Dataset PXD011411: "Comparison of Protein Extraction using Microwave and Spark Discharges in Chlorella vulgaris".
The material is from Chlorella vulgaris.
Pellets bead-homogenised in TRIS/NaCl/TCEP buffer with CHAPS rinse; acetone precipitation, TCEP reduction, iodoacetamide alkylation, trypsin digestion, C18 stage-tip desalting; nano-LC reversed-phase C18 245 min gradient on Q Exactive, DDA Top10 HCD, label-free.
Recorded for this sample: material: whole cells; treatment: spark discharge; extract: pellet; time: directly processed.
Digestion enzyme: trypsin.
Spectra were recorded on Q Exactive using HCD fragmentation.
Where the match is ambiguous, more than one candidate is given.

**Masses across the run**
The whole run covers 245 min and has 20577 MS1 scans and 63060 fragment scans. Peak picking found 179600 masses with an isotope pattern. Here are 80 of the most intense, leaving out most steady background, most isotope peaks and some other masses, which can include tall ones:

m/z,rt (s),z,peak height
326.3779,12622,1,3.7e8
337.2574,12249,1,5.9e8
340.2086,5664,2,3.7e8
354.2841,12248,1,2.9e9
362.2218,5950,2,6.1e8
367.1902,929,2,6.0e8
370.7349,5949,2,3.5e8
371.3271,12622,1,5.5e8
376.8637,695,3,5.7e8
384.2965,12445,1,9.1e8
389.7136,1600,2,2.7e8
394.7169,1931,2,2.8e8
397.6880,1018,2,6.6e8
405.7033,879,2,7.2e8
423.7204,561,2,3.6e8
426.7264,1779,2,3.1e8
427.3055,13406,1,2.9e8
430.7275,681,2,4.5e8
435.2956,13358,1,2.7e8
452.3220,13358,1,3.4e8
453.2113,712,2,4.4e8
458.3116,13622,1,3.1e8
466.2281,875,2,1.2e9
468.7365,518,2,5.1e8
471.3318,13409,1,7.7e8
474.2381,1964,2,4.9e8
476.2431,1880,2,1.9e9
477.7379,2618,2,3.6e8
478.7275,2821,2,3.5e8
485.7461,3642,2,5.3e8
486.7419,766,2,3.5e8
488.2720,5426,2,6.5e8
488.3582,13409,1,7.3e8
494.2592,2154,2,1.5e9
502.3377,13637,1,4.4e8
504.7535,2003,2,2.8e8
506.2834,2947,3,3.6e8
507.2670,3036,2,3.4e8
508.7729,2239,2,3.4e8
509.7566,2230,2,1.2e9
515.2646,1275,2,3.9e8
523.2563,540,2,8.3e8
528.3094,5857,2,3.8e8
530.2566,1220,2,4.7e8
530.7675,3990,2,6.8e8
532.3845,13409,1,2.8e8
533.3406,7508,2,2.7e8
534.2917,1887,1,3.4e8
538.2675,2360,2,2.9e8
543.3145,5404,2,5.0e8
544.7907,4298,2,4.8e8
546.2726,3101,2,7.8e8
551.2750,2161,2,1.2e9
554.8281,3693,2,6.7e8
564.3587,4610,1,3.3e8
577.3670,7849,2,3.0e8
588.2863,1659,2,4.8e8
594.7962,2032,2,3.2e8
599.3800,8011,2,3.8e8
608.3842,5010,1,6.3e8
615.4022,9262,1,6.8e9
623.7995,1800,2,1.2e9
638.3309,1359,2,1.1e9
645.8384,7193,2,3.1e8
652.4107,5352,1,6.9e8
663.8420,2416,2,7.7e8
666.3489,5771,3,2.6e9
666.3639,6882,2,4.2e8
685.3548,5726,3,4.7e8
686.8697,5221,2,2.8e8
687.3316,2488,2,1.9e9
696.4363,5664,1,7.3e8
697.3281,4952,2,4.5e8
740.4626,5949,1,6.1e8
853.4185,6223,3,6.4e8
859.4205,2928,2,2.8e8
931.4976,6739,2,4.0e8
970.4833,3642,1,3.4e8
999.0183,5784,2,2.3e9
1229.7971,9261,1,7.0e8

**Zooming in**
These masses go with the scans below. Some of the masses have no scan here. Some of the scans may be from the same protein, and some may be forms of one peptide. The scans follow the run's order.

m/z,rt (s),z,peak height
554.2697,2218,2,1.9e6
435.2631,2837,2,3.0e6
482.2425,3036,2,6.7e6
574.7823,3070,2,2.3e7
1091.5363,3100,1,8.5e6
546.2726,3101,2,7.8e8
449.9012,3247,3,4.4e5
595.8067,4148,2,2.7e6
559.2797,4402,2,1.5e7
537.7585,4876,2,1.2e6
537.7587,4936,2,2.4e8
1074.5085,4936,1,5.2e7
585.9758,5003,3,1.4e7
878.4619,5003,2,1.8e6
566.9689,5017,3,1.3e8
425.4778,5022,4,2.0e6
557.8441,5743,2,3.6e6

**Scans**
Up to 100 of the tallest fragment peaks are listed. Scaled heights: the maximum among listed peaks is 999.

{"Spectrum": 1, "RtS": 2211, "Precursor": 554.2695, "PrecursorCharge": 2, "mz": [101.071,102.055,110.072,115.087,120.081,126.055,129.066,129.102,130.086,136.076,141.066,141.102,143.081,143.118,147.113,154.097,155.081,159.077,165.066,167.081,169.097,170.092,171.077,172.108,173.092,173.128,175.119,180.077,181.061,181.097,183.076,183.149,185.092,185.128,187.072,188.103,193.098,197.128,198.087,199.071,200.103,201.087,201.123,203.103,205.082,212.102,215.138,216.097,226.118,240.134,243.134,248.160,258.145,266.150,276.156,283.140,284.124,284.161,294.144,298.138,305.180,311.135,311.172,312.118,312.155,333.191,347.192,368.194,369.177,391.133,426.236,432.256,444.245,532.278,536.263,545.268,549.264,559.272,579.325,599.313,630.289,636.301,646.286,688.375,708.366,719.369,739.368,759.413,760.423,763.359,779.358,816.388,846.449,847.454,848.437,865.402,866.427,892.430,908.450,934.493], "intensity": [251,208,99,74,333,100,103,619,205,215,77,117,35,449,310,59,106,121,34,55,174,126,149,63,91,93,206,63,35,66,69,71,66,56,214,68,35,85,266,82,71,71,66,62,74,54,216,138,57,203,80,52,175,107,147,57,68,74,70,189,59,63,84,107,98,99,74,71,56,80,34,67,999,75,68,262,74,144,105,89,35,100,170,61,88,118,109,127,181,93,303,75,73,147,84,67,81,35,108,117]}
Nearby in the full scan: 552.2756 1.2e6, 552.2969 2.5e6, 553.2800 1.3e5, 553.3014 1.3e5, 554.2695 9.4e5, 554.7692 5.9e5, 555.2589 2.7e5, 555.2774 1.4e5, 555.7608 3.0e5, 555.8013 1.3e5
Matched peaks: no assignments
ID: not identified

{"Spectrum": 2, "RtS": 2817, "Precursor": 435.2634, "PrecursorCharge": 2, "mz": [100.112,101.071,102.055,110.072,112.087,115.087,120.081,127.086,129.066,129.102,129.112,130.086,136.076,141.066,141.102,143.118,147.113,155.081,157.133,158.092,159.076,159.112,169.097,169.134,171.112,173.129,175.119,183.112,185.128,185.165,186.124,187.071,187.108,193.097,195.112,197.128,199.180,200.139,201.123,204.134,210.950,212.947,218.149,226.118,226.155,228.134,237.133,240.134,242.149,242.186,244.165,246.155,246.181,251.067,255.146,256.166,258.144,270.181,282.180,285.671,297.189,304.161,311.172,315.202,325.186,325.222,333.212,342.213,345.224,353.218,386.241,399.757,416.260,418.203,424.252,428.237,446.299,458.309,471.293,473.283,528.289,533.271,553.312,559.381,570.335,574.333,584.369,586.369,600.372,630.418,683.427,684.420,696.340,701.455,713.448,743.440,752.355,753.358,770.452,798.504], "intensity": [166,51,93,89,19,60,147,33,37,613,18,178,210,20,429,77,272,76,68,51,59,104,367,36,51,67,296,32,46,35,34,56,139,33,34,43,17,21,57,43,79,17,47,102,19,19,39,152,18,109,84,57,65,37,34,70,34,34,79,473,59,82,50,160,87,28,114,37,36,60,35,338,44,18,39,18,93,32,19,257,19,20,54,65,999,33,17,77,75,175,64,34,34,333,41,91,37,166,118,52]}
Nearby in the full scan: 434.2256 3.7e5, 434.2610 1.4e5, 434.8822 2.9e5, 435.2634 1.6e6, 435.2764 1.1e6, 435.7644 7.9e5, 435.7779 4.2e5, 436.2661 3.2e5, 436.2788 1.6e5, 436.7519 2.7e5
Matched peaks: 175.119 y1+ +R, 246.155 y2+ +A, 345.224 y3+ +V, 416.260 y4+ +A, 473.283 y5+ +G, 570.335 y6+ +P, 285.671 y6++, 342.213 y7++ +L, 770.452 y8+ +S, 187.108 b2+ +VS, 158.092 y1-NH3+, 553.312 y6-NH3+, 169.097 b2-H2O+, 282.180 b3-H2O+, 159.112 a2+, 226.118 int. PGA, 228.134 int. GAV, 242.149 int. AVA, 325.186 int. PGAV, 112.087 imm R-NH3, 129.112 imm R
ID: VSLPGAVAR 0.99
Protein: Antifreeze protein (D9Q98_007846, A0A9D4THN4)

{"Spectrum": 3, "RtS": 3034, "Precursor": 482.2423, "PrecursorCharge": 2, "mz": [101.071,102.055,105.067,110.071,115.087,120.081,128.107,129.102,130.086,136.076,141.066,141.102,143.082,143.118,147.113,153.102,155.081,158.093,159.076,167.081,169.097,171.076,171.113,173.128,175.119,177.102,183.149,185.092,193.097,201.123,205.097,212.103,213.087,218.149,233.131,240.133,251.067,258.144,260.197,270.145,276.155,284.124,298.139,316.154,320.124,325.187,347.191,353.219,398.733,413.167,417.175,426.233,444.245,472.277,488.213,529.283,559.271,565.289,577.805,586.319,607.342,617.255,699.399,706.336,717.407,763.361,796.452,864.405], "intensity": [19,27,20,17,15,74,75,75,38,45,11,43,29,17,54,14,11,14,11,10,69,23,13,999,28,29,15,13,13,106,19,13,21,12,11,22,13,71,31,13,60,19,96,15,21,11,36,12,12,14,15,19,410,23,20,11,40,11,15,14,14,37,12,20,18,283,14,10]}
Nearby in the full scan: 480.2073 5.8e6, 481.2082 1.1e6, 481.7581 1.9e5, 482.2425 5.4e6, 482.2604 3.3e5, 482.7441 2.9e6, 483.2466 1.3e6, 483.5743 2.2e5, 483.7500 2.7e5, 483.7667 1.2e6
Matched peaks: 147.113 y1+ +K, 276.155 y2+ +E, 347.191 y3+ +A, 444.245 y4+ +P, 559.271 y5+ +D, 706.336 y6+ +F, 763.361 y7+ +G, 201.123 b2+ +SI, 258.144 b3+ +G, 129.102 y1-H2O+, 130.086 y1-NH3+, 426.233 y4-H2O+, 240.133 b3-H2O+, 173.128 a2+, 141.102 int. PA-CO, 143.118 int. IG-CO, 169.097 int. PA, 171.113 int. IG, 177.102 int. GF-CO, 185.092 int. DP-CO, 205.097 int. GF, 213.087 int. DP, 284.124 int. DPA, 298.139 int. PAE, 320.124 int. GFD, 413.167 int. DPAE, 417.175 int. GFDP, 102.055 imm E, 120.081 imm F
ID: SIGFDPAEK 0.99
Protein: Antifreeze protein (D9Q98_007846, A0A9D4THN4)

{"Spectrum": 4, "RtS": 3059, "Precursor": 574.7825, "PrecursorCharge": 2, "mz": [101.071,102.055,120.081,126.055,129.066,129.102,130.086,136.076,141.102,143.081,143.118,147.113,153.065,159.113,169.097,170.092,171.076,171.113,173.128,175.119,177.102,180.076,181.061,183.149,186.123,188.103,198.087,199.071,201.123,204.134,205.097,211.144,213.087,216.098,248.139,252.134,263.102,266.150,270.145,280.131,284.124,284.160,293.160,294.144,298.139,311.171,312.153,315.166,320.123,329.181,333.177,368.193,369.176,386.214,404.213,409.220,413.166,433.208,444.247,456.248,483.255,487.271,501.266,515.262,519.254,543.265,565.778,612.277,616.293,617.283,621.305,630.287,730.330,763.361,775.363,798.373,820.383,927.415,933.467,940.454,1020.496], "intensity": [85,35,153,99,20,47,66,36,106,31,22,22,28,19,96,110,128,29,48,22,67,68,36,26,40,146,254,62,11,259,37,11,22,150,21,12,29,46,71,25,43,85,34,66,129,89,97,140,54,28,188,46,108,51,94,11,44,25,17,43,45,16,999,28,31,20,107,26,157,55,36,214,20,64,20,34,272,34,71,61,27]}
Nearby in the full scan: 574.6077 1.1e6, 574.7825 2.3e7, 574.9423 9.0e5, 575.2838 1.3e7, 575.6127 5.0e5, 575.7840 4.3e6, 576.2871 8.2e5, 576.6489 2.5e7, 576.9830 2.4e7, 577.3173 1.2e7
Matched peaks: 147.113 y1+ +K, 333.177 y2+ +E(cam), 404.213 y3+ +A, 501.266 y4+ +P, 616.293 y5+ +D, 763.361 y6+ +F, 820.383 y7+ +G, 933.467 y8+ +I, 1020.496 y9+ +S, 216.098 b2+ +QS, 329.181 b3+ +I, 129.102 y1-H2O+, 130.086 y1-NH3+, 315.166 y2-H2O+, 483.255 y4-H2O+, 198.087 b2-H2O+, 199.071 b2-NH3+, 311.171 b3-H2O+, 312.153 b3-NH3+, 368.193 b4-H2O+, 369.176 b4-NH3+, 515.262 b5-H2O+, 630.287 b6-H2O+, 798.373 b8-H2O+, 101.071 a1+, 188.103 a2+, 565.778 precursor-H2O++, 141.102 int. PA-CO, 143.118 int. IG-CO, 169.097 int. PA, 171.113 int. IG, 173.128 int. SI-CO, 177.102 int. GF-CO, 201.123 int. SI, 205.097 int. GF, 213.087 int. DP, 263.102 int. FD, 284.124 int. DPA, 320.123 int. GFD, 433.208 int. IGFD, 120.081 imm F
ID: QSIGFDPAE(cam)K 0.70; anything else 0.30
Protein: Antifreeze protein (D9Q98_007846, A0A9D4THN4), if the peptide is right

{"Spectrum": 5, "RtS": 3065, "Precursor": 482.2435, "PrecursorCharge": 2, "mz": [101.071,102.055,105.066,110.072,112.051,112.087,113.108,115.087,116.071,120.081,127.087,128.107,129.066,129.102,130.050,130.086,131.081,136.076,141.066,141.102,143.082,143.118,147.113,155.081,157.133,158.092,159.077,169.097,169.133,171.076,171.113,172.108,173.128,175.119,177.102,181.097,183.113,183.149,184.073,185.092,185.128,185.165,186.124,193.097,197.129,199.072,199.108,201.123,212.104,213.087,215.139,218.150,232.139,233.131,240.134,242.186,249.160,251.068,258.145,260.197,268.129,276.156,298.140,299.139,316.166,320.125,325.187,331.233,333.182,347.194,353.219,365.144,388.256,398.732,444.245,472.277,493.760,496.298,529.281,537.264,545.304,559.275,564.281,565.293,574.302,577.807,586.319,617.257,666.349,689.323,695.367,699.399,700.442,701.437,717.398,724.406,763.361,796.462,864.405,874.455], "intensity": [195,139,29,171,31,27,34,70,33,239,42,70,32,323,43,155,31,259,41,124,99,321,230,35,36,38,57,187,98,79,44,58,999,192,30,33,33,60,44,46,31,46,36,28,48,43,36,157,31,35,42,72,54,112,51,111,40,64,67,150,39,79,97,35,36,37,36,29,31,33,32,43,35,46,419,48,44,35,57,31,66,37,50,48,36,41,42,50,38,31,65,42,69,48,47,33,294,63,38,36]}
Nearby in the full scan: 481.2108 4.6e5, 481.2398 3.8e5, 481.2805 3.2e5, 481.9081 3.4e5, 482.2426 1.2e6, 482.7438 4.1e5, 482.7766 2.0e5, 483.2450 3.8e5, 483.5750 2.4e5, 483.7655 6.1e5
Same precursor as scan 3. Shared peaks include that scan's b2+, b3+, y1+, y2+, y3+, y4+, y5+ and y7+.
Matched peaks: 147.113 y1+ +K, 276.156 y2+ +E, 347.194 y3+ +A, 444.245 y4+ +P, 559.275 y5+ +D, 763.361 y7+ +GF, 201.123 b2+ +SI, 258.145 b3+ +G, 129.102 y1-H2O+, 130.086 y1-NH3+, 689.323 y6-NH3+, 183.113 b2-H2O+, 240.134 b3-H2O+, 173.128 a2+, 298.140 int. PAE, 320.125 int. GFD, 102.055 imm E, 120.081 imm F
ID: SIGFDPAEK 0.99
Protein: Antifreeze protein (D9Q98_007846, A0A9D4THN4)

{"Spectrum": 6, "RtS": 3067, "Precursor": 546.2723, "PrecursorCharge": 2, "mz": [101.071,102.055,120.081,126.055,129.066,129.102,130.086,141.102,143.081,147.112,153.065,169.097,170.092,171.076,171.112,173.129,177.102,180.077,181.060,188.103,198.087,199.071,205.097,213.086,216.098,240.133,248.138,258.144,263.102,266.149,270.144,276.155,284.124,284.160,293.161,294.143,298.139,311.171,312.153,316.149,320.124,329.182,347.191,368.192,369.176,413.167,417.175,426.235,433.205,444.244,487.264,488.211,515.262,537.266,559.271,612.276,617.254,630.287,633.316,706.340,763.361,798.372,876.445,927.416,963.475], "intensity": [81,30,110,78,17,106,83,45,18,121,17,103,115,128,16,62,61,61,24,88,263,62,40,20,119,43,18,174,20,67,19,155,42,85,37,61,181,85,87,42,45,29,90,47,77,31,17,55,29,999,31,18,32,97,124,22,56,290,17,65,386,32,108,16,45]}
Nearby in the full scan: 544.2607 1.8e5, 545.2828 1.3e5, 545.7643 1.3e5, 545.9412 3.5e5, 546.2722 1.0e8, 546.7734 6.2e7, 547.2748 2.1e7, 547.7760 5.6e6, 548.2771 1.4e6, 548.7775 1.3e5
Compared with scan 5, this peptide measures about 128.06 Da heavier. The peaks in common include scan 5's y1+, y2+, y3+, y4+, y5+ and y7+. Moved by the same mass: scan 5's b2+ to 329.182 (b3+ here).
Matched peaks: 147.112 y1+ +K, 276.155 y2+ +E, 347.191 y3+ +A, 444.244 y4+ +P, 559.271 y5+ +D, 706.340 y6+ +F, 763.361 y7+ +G, 876.445 y8+ +I, 963.475 y9+ +S, 216.098 b2+ +QS, 329.182 b3+ +I, 129.102 y1-H2O+, 130.086 y1-NH3+, 258.144 y2-H2O+, 426.235 y4-H2O+, 198.087 b2-H2O+, 199.071 b2-NH3+, 311.171 b3-H2O+, 312.153 b3-NH3+, 368.192 b4-H2O+, 369.176 b4-NH3+, 515.262 b5-H2O+, 630.287 b6-H2O+, 798.372 b8-H2O+, 927.416 b9-H2O+, 101.071 a1+, 188.103 a2+, 537.266 precursor-H2O++, 141.102 int. PA-CO, 169.097 int. PA, 171.112 int. IG, 177.102 int. GF-CO, 205.097 int. GF, 213.086 int. DP, 263.102 int. FD, 284.124 int. DPA, 298.139 int. PAE, 320.124 int. GFD, 413.167 int. DPAE, 417.175 int. GFDP, 433.205 int. IGFD, 102.055 imm E, 120.081 imm F
ID: QSIGFDPAEK 0.99
Protein: Antifreeze protein (D9Q98_007846, A0A9D4THN4)

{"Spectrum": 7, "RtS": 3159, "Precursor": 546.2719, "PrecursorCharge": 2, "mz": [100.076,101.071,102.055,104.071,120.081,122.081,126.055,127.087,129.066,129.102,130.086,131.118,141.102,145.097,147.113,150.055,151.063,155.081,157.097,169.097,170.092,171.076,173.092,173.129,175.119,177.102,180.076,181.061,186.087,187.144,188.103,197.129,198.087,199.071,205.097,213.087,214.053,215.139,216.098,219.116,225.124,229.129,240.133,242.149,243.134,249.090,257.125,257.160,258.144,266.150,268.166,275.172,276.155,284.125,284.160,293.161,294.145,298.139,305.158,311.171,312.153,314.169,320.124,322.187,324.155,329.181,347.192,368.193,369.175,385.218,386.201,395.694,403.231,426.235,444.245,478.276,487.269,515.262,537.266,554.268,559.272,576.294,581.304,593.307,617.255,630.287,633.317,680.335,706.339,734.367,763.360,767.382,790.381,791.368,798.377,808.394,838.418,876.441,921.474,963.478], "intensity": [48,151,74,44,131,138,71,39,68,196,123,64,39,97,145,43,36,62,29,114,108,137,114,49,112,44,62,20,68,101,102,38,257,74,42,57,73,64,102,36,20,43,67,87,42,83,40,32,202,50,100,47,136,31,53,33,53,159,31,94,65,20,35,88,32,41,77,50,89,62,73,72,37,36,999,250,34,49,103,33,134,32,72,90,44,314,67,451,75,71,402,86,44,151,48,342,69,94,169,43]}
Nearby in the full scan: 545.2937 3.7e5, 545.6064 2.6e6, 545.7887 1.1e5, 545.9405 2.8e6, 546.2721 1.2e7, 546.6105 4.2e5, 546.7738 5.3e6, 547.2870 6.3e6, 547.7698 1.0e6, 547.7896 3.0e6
The same precursor as scan 6, but 2 min later. The peaks in common include scan 6's y2+, y3+, y4+, y5+, y6+, y7+, y8+ and y9+.
Matched peaks: 147.113 y1+ +K, 276.155 y2+ +E, 347.192 y3+ +A, 444.245 y4+ +P, 559.272 y5+ +D, 706.339 y6+ +F, 763.360 y7+ +G, 876.441 y8+ +I, 963.478 y9+ +S, 216.098 b2+ +QS, 329.181 b3+ +I, 386.201 b4+ +G, 129.102 y1-H2O+, 130.086 y1-NH3+, 258.144 y2-H2O+, 426.235 y4-H2O+, 198.087 b2-H2O+, 199.071 b2-NH3+, 311.171 b3-H2O+, 312.153 b3-NH3+, 368.193 b4-H2O+, 369.175 b4-NH3+, 515.262 b5-H2O+, 630.287 b6-H2O+, 798.377 b8-H2O+, 101.071 a1+, 188.103 a2+, 537.266 precursor-H2O++, 141.102 int. PA-CO, 169.097 int. PA, 177.102 int. GF-CO, 205.097 int. GF, 213.087 int. DP, 284.125 int. DPA, 298.139 int. PAE, 320.124 int. GFD, 102.055 imm E, 120.081 imm F
ID: QSIGFDPAEK 0.99
Protein: Antifreeze protein (D9Q98_007846, A0A9D4THN4)

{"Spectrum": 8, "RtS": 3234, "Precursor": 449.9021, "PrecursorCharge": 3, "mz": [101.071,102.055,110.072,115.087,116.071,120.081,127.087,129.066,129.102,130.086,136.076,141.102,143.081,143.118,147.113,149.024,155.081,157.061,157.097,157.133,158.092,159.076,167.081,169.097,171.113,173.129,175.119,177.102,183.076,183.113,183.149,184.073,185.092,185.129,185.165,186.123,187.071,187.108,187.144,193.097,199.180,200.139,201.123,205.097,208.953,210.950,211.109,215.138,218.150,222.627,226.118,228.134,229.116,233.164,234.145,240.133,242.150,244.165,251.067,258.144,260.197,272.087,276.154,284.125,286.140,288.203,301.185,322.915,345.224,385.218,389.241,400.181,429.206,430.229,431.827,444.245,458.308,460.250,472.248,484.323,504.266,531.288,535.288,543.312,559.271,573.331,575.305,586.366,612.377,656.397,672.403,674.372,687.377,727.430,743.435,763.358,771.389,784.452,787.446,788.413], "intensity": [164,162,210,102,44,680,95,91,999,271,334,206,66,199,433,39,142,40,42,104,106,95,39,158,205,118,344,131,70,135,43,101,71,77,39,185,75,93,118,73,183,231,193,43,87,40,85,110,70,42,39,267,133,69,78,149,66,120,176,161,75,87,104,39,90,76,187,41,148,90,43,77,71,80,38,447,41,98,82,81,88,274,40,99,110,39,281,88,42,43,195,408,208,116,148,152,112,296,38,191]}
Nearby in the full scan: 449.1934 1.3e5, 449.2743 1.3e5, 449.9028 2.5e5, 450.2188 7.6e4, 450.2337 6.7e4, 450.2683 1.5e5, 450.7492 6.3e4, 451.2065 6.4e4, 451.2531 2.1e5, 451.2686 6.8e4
Relative to scan 6, the neutral mass is about 256.15 Da heavier. The peaks in common include that scan's y1+, y2+, y4+, y5+ and y7+. Shifted by that mass: that scan's b2+ to 472.248 (b4+ here).
Matched peaks: 147.113 y1+ +K, 276.154 y2+ +E, 444.245 y4+ +PA, 222.627 y4++, 559.271 y5+ +D, 763.358 y7+ +GF, 129.066 b1+ +(cam)-A, 385.218 b3+ +KQ, 472.248 b4+ +S, 129.102 y1-H2O+, 130.086 y1-NH3+, 258.144 y2-H2O+, 240.133 b2-NH3+, 120.081 b2-H2O++, 101.071 a1+, 284.125 int. DPA, 102.055 imm E
ID: (cam)-AKQSIGFDPAEK 0.60; anything else 0.40
Protein: Antifreeze protein (D9Q98_007846, A0A9D4THN4), if the peptide is right

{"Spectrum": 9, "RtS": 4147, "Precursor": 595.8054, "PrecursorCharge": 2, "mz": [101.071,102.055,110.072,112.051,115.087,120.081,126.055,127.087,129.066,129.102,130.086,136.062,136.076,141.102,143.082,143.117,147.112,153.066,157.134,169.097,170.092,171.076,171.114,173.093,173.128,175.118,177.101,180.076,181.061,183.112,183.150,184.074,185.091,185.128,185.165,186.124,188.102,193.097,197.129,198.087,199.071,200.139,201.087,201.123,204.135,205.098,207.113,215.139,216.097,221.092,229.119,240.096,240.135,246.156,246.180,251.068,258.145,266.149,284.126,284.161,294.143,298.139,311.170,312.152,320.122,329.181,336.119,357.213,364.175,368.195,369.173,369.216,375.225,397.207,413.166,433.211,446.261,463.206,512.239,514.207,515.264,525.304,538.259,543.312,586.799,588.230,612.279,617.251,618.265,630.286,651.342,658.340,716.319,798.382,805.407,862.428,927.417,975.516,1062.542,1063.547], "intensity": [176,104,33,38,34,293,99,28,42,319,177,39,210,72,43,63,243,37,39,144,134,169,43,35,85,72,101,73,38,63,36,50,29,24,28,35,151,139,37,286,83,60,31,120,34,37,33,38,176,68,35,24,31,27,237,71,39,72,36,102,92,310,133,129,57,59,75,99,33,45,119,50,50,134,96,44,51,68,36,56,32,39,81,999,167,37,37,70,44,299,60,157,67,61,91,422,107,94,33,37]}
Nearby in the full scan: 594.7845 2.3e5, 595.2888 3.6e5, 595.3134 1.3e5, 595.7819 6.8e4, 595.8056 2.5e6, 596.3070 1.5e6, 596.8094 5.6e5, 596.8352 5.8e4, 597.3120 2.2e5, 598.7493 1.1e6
Relative to scan 6, this peptide measures about 99.07 Da heavier. Recurring here: that scan's b2+ and b3+. Moved by the same mass: scan 6's y1+ to 246.180 (y2+ here), y2+ to 375.225 (y3+ here), y3+ to 446.261 (y4+ here), y4+ to 543.312 (y5+ here), y5+ to 658.340 (y6+ here).
Matched peaks: 246.180 y2+ +KV, 375.225 y3+ +E, 446.261 y4+ +A, 543.312 y5+ +P, 658.340 y6+ +D, 805.407 y7+ +F, 862.428 y8+ +G, 975.516 y9+ +I, 1062.542 y10+ +S, 216.097 b2+ +QS, 329.181 b3+ +I, 357.213 y3-H2O+, 525.304 y5-H2O+, 198.087 b2-H2O+, 199.071 b2-NH3+, 311.170 b3-H2O+, 312.152 b3-NH3+, 368.195 b4-H2O+, 369.173 b4-NH3+, 515.264 b5-H2O+, 630.286 b6-H2O+, 798.382 b8-H2O+, 927.417 b9-H2O+, 101.071 a1+, 188.102 a2+, 586.799 precursor-H2O++, 141.102 int. PA-CO, 143.117 int. IG-CO, 169.097 int. PA, 171.114 int. IG, 173.093 int. AE-CO, 173.128 int. SI-CO, 177.101 int. GF-CO, 183.112 int. SI-H2O, 201.087 int. AE, 201.123 int. SI, 205.098 int. GF, 240.135 int. EK-H2O, 258.145 int. EK, 284.126 int. DPA, 298.139 int. PAE, 320.122 int. GFD, 413.166 int. DPAE, 102.055 imm E, 120.081 imm F, 1063.547 y10+ 13C
ID: QSIGFDPAEKV 0.99
Protein: Antifreeze protein (D9Q98_007846, A0A9D4THN4)

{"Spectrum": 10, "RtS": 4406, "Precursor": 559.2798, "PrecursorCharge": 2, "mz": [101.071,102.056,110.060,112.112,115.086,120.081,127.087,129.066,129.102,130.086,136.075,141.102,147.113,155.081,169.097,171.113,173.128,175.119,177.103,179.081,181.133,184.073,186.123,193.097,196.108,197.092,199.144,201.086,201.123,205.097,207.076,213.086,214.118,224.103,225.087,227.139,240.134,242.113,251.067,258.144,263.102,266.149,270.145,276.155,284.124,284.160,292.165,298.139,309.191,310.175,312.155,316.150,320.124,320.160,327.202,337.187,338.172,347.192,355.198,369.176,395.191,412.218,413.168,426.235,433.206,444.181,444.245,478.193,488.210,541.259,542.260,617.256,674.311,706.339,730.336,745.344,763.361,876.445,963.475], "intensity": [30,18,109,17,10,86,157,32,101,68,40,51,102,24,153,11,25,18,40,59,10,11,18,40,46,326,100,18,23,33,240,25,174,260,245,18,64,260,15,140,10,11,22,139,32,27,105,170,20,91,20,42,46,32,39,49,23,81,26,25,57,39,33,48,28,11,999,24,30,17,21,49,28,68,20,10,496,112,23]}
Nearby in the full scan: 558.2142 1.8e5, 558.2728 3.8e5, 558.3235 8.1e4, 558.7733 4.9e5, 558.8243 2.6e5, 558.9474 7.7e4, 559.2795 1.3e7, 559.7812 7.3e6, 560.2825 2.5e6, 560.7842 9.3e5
Compared with scan 6, this peptide measures about 26.02 Da heavier. Shared peaks include scan 6's y1+, y2+, y3+, y4+, y6+, y7+, y8+ and y9+. Shifted by that mass: scan 6's b2+ to 242.113, b3+ to 355.198.
Matched peaks: 147.113 y1+ +K, 276.155 y2+ +E, 347.192 y3+ +A, 444.245 y4+ +P, 706.339 y6+ +FD, 763.361 y7+ +G, 876.445 y8+ +I, 963.475 y9+ +S, 155.081 b1+ +(+26)-Q, 242.113 b2+ +S, 355.198 b3+ +I, 412.218 b4+ +G, 674.311 b6+ +FD, 129.102 y1-H2O+, 130.086 y1-NH3+, 258.144 y2-H2O+, 426.235 y4-H2O+, 541.259 y5-H2O+, 745.344 y7-H2O+, 224.103 b2-H2O+, 225.087 b2-NH3+, 337.187 b3-H2O+, 338.172 b3-NH3+, 395.191 b4-NH3+, 542.260 b5-NH3+, 127.087 a1+, 214.118 a2+, 327.202 a3+, 141.102 int. PA-CO, 169.097 int. PA, 171.113 int. IG, 173.128 int. SI-CO, 177.103 int. GF-CO, 201.086 int. AE, 201.123 int. SI, 205.097 int. GF, 213.086 int. DP, 263.102 int. FD, 284.124 int. DPA, 298.139 int. PAE, 320.124 int. GFD, 413.168 int. DPAE, 433.206 int. IGFD, 101.071 imm Q, 102.056 imm E, 120.081 imm F
ID: (+26)-QSIGFDPAEK 0.85; anything else 0.15
Protein: Antifreeze protein (D9Q98_007846, A0A9D4THN4)

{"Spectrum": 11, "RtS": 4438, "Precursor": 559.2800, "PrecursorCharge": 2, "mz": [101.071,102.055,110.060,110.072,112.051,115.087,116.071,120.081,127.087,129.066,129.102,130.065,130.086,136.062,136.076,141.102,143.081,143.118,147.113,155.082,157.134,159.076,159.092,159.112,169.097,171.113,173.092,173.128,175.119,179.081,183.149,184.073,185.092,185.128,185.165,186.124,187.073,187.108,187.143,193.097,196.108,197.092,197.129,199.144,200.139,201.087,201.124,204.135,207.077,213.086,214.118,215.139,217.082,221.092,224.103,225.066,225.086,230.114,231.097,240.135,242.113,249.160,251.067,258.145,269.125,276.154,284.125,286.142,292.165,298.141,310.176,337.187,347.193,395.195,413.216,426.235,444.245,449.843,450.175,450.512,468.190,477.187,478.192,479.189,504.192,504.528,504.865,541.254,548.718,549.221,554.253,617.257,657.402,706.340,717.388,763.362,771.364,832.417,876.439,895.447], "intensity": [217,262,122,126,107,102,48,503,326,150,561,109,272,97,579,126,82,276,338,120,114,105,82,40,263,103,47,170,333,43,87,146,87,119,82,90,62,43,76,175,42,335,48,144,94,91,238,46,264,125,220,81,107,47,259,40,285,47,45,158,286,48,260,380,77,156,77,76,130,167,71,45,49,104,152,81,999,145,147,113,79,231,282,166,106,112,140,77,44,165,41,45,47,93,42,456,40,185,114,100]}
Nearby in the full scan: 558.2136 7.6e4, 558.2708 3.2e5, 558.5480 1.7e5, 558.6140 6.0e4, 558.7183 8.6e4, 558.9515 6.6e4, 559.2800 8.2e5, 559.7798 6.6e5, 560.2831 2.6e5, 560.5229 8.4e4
The same precursor as scan 10. The peaks in common include that scan's b2+, y1+, y2+, y3+, y4+, y6+, y7+ and y8+.
Matched peaks: 147.113 y1+ +K, 276.154 y2+ +E, 347.193 y3+ +A, 444.245 y4+ +P, 706.340 y6+ +FD, 763.362 y7+ +G, 876.439 y8+ +I, 155.082 b1+ +(+26)-Q, 242.113 b2+ +S, 771.364 b7+, 129.102 y1-H2O+, 130.086 y1-NH3+, 258.145 y2-H2O+, 426.235 y4-H2O+, 224.103 b2-H2O+, 225.086 b2-NH3+, 337.187 b3-H2O+, 395.195 b4-NH3+, 127.087 a1+, 214.118 a2+, 284.125 int. DPA, 298.141 int. PAE, 101.071 imm Q, 102.055 imm E, 120.081 imm F
ID: (+26)-QSIGFDPAEK 0.85; anything else 0.15
Protein: Antifreeze protein (D9Q98_007846, A0A9D4THN4)

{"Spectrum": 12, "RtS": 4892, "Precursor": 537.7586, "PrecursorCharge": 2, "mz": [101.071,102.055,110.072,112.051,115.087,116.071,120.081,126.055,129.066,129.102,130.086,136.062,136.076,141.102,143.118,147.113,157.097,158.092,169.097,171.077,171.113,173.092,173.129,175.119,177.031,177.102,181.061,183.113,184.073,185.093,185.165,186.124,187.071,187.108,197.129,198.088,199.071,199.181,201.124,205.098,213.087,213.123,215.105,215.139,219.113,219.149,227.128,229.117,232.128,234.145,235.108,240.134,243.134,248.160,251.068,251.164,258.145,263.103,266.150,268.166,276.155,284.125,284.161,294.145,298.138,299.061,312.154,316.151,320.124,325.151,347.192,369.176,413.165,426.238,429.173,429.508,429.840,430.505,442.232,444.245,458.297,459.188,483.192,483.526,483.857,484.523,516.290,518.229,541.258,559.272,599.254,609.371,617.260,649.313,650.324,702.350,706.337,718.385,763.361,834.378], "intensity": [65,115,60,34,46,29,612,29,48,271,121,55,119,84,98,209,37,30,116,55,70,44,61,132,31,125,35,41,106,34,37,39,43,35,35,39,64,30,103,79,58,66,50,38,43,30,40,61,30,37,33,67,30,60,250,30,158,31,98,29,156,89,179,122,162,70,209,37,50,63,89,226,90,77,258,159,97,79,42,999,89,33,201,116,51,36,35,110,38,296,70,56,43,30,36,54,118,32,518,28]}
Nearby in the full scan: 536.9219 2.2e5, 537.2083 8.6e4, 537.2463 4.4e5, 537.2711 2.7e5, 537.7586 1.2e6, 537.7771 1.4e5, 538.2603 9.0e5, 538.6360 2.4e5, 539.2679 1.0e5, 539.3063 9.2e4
Compared with scan 7, the neutral mass is about 17.03 Da lighter. Recurring here: scan 7's y1+, y2+, y3+, y4+, y5+, y6+ and y7+. Shifted by that mass: that scan's b2+ to 199.071, b3+ to 312.154, b4+ to 369.176.
Matched peaks: 147.113 y1+ +K, 276.155 y2+ +E, 347.192 y3+ +A, 444.245 y4+ +P, 559.272 y5+ +D, 706.337 y6+ +F, 763.361 y7+ +G, 199.071 b2+ +(pyro)-QS, 312.154 b3+ +I, 369.176 b4+ +G, 129.102 y1-H2O+, 130.086 y1-NH3+, 258.145 y2-H2O+, 426.238 y4-H2O+, 541.258 y5-H2O+, 181.061 b2-H2O+, 294.145 b3-H2O+, 171.077 a2+, 284.161 a3+, 141.102 int. PA-CO, 143.118 int. IG-CO, 169.097 int. PA, 171.113 int. IG, 173.129 int. SI-CO, 177.102 int. GF-CO, 183.113 int. SI-H2O, 185.093 int. DP-CO, 201.124 int. SI, 205.098 int. GF, 213.087 int. DP, 235.108 int. FD-CO, 263.103 int. FD, 284.125 int. DPA, 298.138 int. PAE, 320.124 int. GFD, 413.165 int. DPAE, 101.071 imm Q, 102.055 imm E, 120.081 imm F
ID: (pyro)-QSIGFDPAEK 0.99
Protein: Antifreeze protein (D9Q98_007846, A0A9D4THN4)

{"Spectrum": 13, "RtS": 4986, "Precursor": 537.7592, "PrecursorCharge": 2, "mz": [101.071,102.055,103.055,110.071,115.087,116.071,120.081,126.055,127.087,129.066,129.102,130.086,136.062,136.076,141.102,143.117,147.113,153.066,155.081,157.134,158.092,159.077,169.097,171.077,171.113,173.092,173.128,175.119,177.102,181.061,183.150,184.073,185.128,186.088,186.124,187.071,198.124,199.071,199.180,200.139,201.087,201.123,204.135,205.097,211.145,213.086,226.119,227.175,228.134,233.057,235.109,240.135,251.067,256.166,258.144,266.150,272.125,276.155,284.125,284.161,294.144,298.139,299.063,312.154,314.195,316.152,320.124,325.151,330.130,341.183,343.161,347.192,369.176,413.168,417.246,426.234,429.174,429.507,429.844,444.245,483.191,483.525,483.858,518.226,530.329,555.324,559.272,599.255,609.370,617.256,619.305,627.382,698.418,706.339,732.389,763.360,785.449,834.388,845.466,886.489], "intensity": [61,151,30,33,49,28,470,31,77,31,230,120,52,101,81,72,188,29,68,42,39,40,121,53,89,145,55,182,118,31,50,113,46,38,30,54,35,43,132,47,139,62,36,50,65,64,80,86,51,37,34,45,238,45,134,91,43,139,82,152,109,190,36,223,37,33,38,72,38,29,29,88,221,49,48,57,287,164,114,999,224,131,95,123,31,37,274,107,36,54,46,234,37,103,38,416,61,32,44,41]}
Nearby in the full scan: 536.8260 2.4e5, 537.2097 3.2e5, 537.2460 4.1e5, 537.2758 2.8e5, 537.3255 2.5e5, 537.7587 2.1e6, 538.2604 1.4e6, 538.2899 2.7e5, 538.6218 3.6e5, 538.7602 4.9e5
Same precursor as scan 12, but 2 min later. Recurring here: scan 12's b4+, y1+, y2+, y3+, y4+, y5+, y6+ and y7+.
Matched peaks: 147.113 y1+ +K, 276.155 y2+ +E, 347.192 y3+ +A, 444.245 y4+ +P, 559.272 y5+ +D, 706.339 y6+ +F, 763.360 y7+ +G, 199.071 b2+ +(pyro)-QS, 312.154 b3+ +I, 369.176 b4+ +G, 129.102 y1-H2O+, 130.086 y1-NH3+, 258.144 y2-H2O+, 426.234 y4-H2O+, 181.061 b2-H2O+, 294.144 b3-H2O+, 171.077 a2+, 284.161 a3+, 341.183 a4+, 284.125 int. DPA, 298.139 int. PAE, 320.124 int. GFD, 413.168 int. DPAE, 101.071 imm Q, 102.055 imm E, 120.081 imm F
ID: (pyro)-QSIGFDPAEK 0.99
Protein: Antifreeze protein (D9Q98_007846, A0A9D4THN4)

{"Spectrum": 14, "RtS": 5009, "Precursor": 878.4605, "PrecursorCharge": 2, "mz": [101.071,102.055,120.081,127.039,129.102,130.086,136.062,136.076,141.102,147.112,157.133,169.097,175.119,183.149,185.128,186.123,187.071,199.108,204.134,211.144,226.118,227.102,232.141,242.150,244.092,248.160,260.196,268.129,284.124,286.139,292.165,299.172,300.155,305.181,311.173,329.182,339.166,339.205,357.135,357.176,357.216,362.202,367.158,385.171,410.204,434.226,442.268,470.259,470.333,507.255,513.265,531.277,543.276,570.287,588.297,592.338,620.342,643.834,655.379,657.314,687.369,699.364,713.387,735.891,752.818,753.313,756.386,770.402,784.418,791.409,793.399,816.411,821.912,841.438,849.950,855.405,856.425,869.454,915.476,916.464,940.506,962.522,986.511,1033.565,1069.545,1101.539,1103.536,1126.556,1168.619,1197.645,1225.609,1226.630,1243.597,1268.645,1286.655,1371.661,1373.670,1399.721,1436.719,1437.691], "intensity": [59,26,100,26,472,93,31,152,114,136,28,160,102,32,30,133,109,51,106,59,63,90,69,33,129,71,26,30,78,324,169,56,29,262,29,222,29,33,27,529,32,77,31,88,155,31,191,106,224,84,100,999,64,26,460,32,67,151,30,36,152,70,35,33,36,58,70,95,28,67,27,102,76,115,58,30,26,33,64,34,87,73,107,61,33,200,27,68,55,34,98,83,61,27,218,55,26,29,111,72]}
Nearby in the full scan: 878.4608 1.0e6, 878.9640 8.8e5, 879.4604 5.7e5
Matched peaks: 147.112 y1+ +K, 248.160 y2+ +T, 305.181 y3+ +G, 434.226 y4+ +E, 531.277 y5+ +P, 687.369 y7+ +GV, 816.411 y8+ +E, 915.476 y9+ +V, 986.511 y10+ +A, 1101.539 y11+ +D, 1286.655 y12+ +K(cam), 643.834 y12++, 735.891 y14++ +AI, 793.399 y15++ +D, 821.912 y16++ +G, 286.139 b3+ +IGD, 357.176 b4+ +A, 470.259 b5+ +I, 655.379 b6+ +K(cam), 770.402 b7+ +D, 841.438 b8+ +A, 940.506 b9+ +V, 1069.545 b10+ +E, 129.102 y1-H2O+, 130.086 y1-NH3+, 513.265 y5-H2O+, 1268.645 y12-H2O+, 268.129 b3-H2O+, 339.166 b4-H2O+, 329.182 a4+, 442.268 a5+, 869.454 precursor-H2O++, 157.133 int. AI-CO, 185.128 int. AI, 187.071 int. DA, 199.108 int. PE-CO, 227.102 int. PE, 244.092 int. GDA, 284.124 int. PEG, 300.155 int. DAI, 385.171 int. PEGT, 102.055 imm E
ID: IGDAIK(cam)DAVEGVPEGTK 0.60; IGDAIK(cam)DAVEVGPEGTK 0.15; anything else 0.25
These differ by one swap of neighbours.
Protein: Antifreeze protein (D9Q98_007846, A0A9D4THN4), if the peptide is right

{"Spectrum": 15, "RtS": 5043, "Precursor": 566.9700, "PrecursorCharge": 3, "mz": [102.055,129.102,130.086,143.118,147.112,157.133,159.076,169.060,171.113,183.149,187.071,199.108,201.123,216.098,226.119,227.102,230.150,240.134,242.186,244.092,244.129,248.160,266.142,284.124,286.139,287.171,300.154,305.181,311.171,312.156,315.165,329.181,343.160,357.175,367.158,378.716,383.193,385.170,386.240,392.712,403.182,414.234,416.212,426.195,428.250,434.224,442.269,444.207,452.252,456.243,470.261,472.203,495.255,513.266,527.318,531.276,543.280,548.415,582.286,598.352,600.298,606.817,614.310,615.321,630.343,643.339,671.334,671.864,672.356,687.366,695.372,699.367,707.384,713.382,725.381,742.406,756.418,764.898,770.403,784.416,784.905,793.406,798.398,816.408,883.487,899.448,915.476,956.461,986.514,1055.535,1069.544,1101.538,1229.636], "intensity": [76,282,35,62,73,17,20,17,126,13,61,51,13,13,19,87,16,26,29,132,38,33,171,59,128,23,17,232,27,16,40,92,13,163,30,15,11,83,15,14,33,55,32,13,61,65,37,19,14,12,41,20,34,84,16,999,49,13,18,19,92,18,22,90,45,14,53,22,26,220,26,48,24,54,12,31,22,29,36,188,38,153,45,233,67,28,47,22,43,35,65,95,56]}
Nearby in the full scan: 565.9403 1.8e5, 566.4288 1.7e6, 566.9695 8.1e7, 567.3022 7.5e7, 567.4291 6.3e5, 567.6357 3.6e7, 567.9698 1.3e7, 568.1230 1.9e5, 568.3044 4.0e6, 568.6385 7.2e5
Matched peaks: 147.112 y1+ +K, 248.160 y2+ +T, 305.181 y3+ +G, 434.224 y4+ +E, 531.276 y5+ +P, 266.142 y5++, 630.343 y6+ +V, 687.366 y7+ +G, 816.408 y8+ +E, 915.476 y9+ +V, 986.514 y10+ +A, 1101.538 y11+ +D, 1229.636 y12+ +K, 615.321 y12++, 671.864 y13++ +I, 707.384 y14++ +A, 764.898 y15++ +D, 793.406 y16++ +G, 171.113 b2+ +IG, 286.139 b3+ +D, 357.175 b4+ +A, 470.261 b5+ +I, 598.352 b6+ +K, 713.382 b7+ +D, 784.416 b8+ +A, 392.712 b8++, 883.487 b9+ +V, 1069.544 b11+ +EG, 129.102 y1-H2O+, 130.086 y1-NH3+, 230.150 y2-H2O+, 287.171 y3-H2O+, 416.212 y4-H2O+, 513.266 y5-H2O+, 798.398 y8-H2O+, 452.252 b5-H2O+, 695.372 b7-H2O+, 143.118 a2+, 329.181 a4+, 756.418 a8+, 159.076 int. GT, 187.071 int. DA, 199.108 int. PE-CO, 227.102 int. PE, 242.186 int. IK, 244.092 int. GDA, 244.129 int. KD, 284.124 int. PEG, 300.154 int. DAI, 315.165 int. KDA, 383.193 int. EGVP, 385.170 int. PEGT, 414.234 int. KDAV, 428.250 int. DAIK, 102.055 imm E
ID: IGDAIKDAVEGVPEGTK 0.99
Protein: Antifreeze protein (D9Q98_007846, A0A9D4THN4)

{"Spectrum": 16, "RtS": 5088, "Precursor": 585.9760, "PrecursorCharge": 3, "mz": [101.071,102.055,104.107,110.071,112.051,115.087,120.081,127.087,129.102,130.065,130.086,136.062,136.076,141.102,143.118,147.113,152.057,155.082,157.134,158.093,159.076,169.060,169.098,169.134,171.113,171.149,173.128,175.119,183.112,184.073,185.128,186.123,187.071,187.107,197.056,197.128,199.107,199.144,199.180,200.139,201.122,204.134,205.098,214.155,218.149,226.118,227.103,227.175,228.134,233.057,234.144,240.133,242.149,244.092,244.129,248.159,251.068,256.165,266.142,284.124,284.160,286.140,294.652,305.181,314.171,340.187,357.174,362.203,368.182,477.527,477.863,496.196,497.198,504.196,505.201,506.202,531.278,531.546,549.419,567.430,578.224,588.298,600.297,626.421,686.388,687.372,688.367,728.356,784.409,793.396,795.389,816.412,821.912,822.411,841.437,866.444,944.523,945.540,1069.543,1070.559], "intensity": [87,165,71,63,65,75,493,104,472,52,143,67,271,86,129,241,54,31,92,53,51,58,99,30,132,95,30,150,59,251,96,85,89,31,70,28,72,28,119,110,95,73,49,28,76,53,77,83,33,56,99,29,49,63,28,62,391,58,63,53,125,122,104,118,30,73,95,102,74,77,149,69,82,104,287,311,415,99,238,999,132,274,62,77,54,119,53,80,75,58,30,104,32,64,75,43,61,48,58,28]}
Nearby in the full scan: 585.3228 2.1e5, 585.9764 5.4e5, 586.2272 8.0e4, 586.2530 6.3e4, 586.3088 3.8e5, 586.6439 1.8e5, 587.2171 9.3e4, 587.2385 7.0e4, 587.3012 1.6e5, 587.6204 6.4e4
Matched peaks: 147.113 y1+ +K, 248.159 y2+ +T, 305.181 y3+ +G, 531.278 y5+ +PE, 266.142 y5++, 687.372 y7+ +GV, 816.412 y8+ +E, 793.396 y15++, 821.912 y16++ +G, 171.113 b2+ +IG, 286.140 b3+ +D, 357.174 b4+ +A, 841.437 b8+, 1069.543 b10+ +VE, 129.102 y1-H2O+, 130.086 y1-NH3+, 784.409 y15-H2O++, 143.118 a2+, 102.055 imm E
ID: IGDAIKD(cam)AVEGVPEGTK 0.45; IGDAIK(cam)DAVEGVPEGTK 0.25; anything else 0.30
Localization is not certain.
Protein: Antifreeze protein (D9Q98_007846, A0A9D4THN4), if the peptide is right

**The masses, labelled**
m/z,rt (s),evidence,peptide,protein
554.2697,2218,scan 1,no label,-
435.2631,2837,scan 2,VSLPGAVAR,Antifreeze protein (A0A9D4THN4)
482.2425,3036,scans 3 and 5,SIGFDPAEK,Antifreeze protein (A0A9D4THN4)
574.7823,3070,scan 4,QSIGFDPAE(cam)K (uncertain),"Antifreeze protein (A0A9D4THN4), if the peptide is right"
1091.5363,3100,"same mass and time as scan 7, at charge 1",QSIGFDPAEK,Antifreeze protein (A0A9D4THN4)
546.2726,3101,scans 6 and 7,QSIGFDPAEK,Antifreeze protein (A0A9D4THN4)
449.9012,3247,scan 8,(cam)-AKQSIGFDPAEK (uncertain),"Antifreeze protein (A0A9D4THN4), if the peptide is right"
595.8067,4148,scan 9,QSIGFDPAEKV,Antifreeze protein (A0A9D4THN4)
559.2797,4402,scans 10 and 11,(+26)-QSIGFDPAEK,Antifreeze protein (A0A9D4THN4)
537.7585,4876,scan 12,(pyro)-QSIGFDPAEK,Antifreeze protein (A0A9D4THN4)
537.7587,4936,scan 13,(pyro)-QSIGFDPAEK,Antifreeze protein (A0A9D4THN4)
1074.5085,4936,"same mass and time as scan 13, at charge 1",(pyro)-QSIGFDPAEK,Antifreeze protein (A0A9D4THN4)
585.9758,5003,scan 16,IGDAIKD(cam)AVEGVPEGTK (only a guess),"Antifreeze protein (A0A9D4THN4), if the peptide is right"
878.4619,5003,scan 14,IGDAIK(cam)DAVEGVPEGTK (uncertain),"Antifreeze protein (A0A9D4THN4), if the peptide is right"
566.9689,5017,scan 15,IGDAIKDAVEGVPEGTK,Antifreeze protein (A0A9D4THN4)
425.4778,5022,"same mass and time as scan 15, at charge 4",IGDAIKDAVEGVPEGTK,Antifreeze protein (A0A9D4THN4)
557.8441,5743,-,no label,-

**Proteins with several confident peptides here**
- Scans 2, 3, 5, 6, 7, 9, 10, 11, 12, 13 and 15: 5 peptides of Antifreeze protein (D9Q98_007846, A0A9D4THN4). These scans cover residues 104-112, 118-128 and 135-151 of its 276 residues. Scans 4, 8, 14 and 16 may belong here too.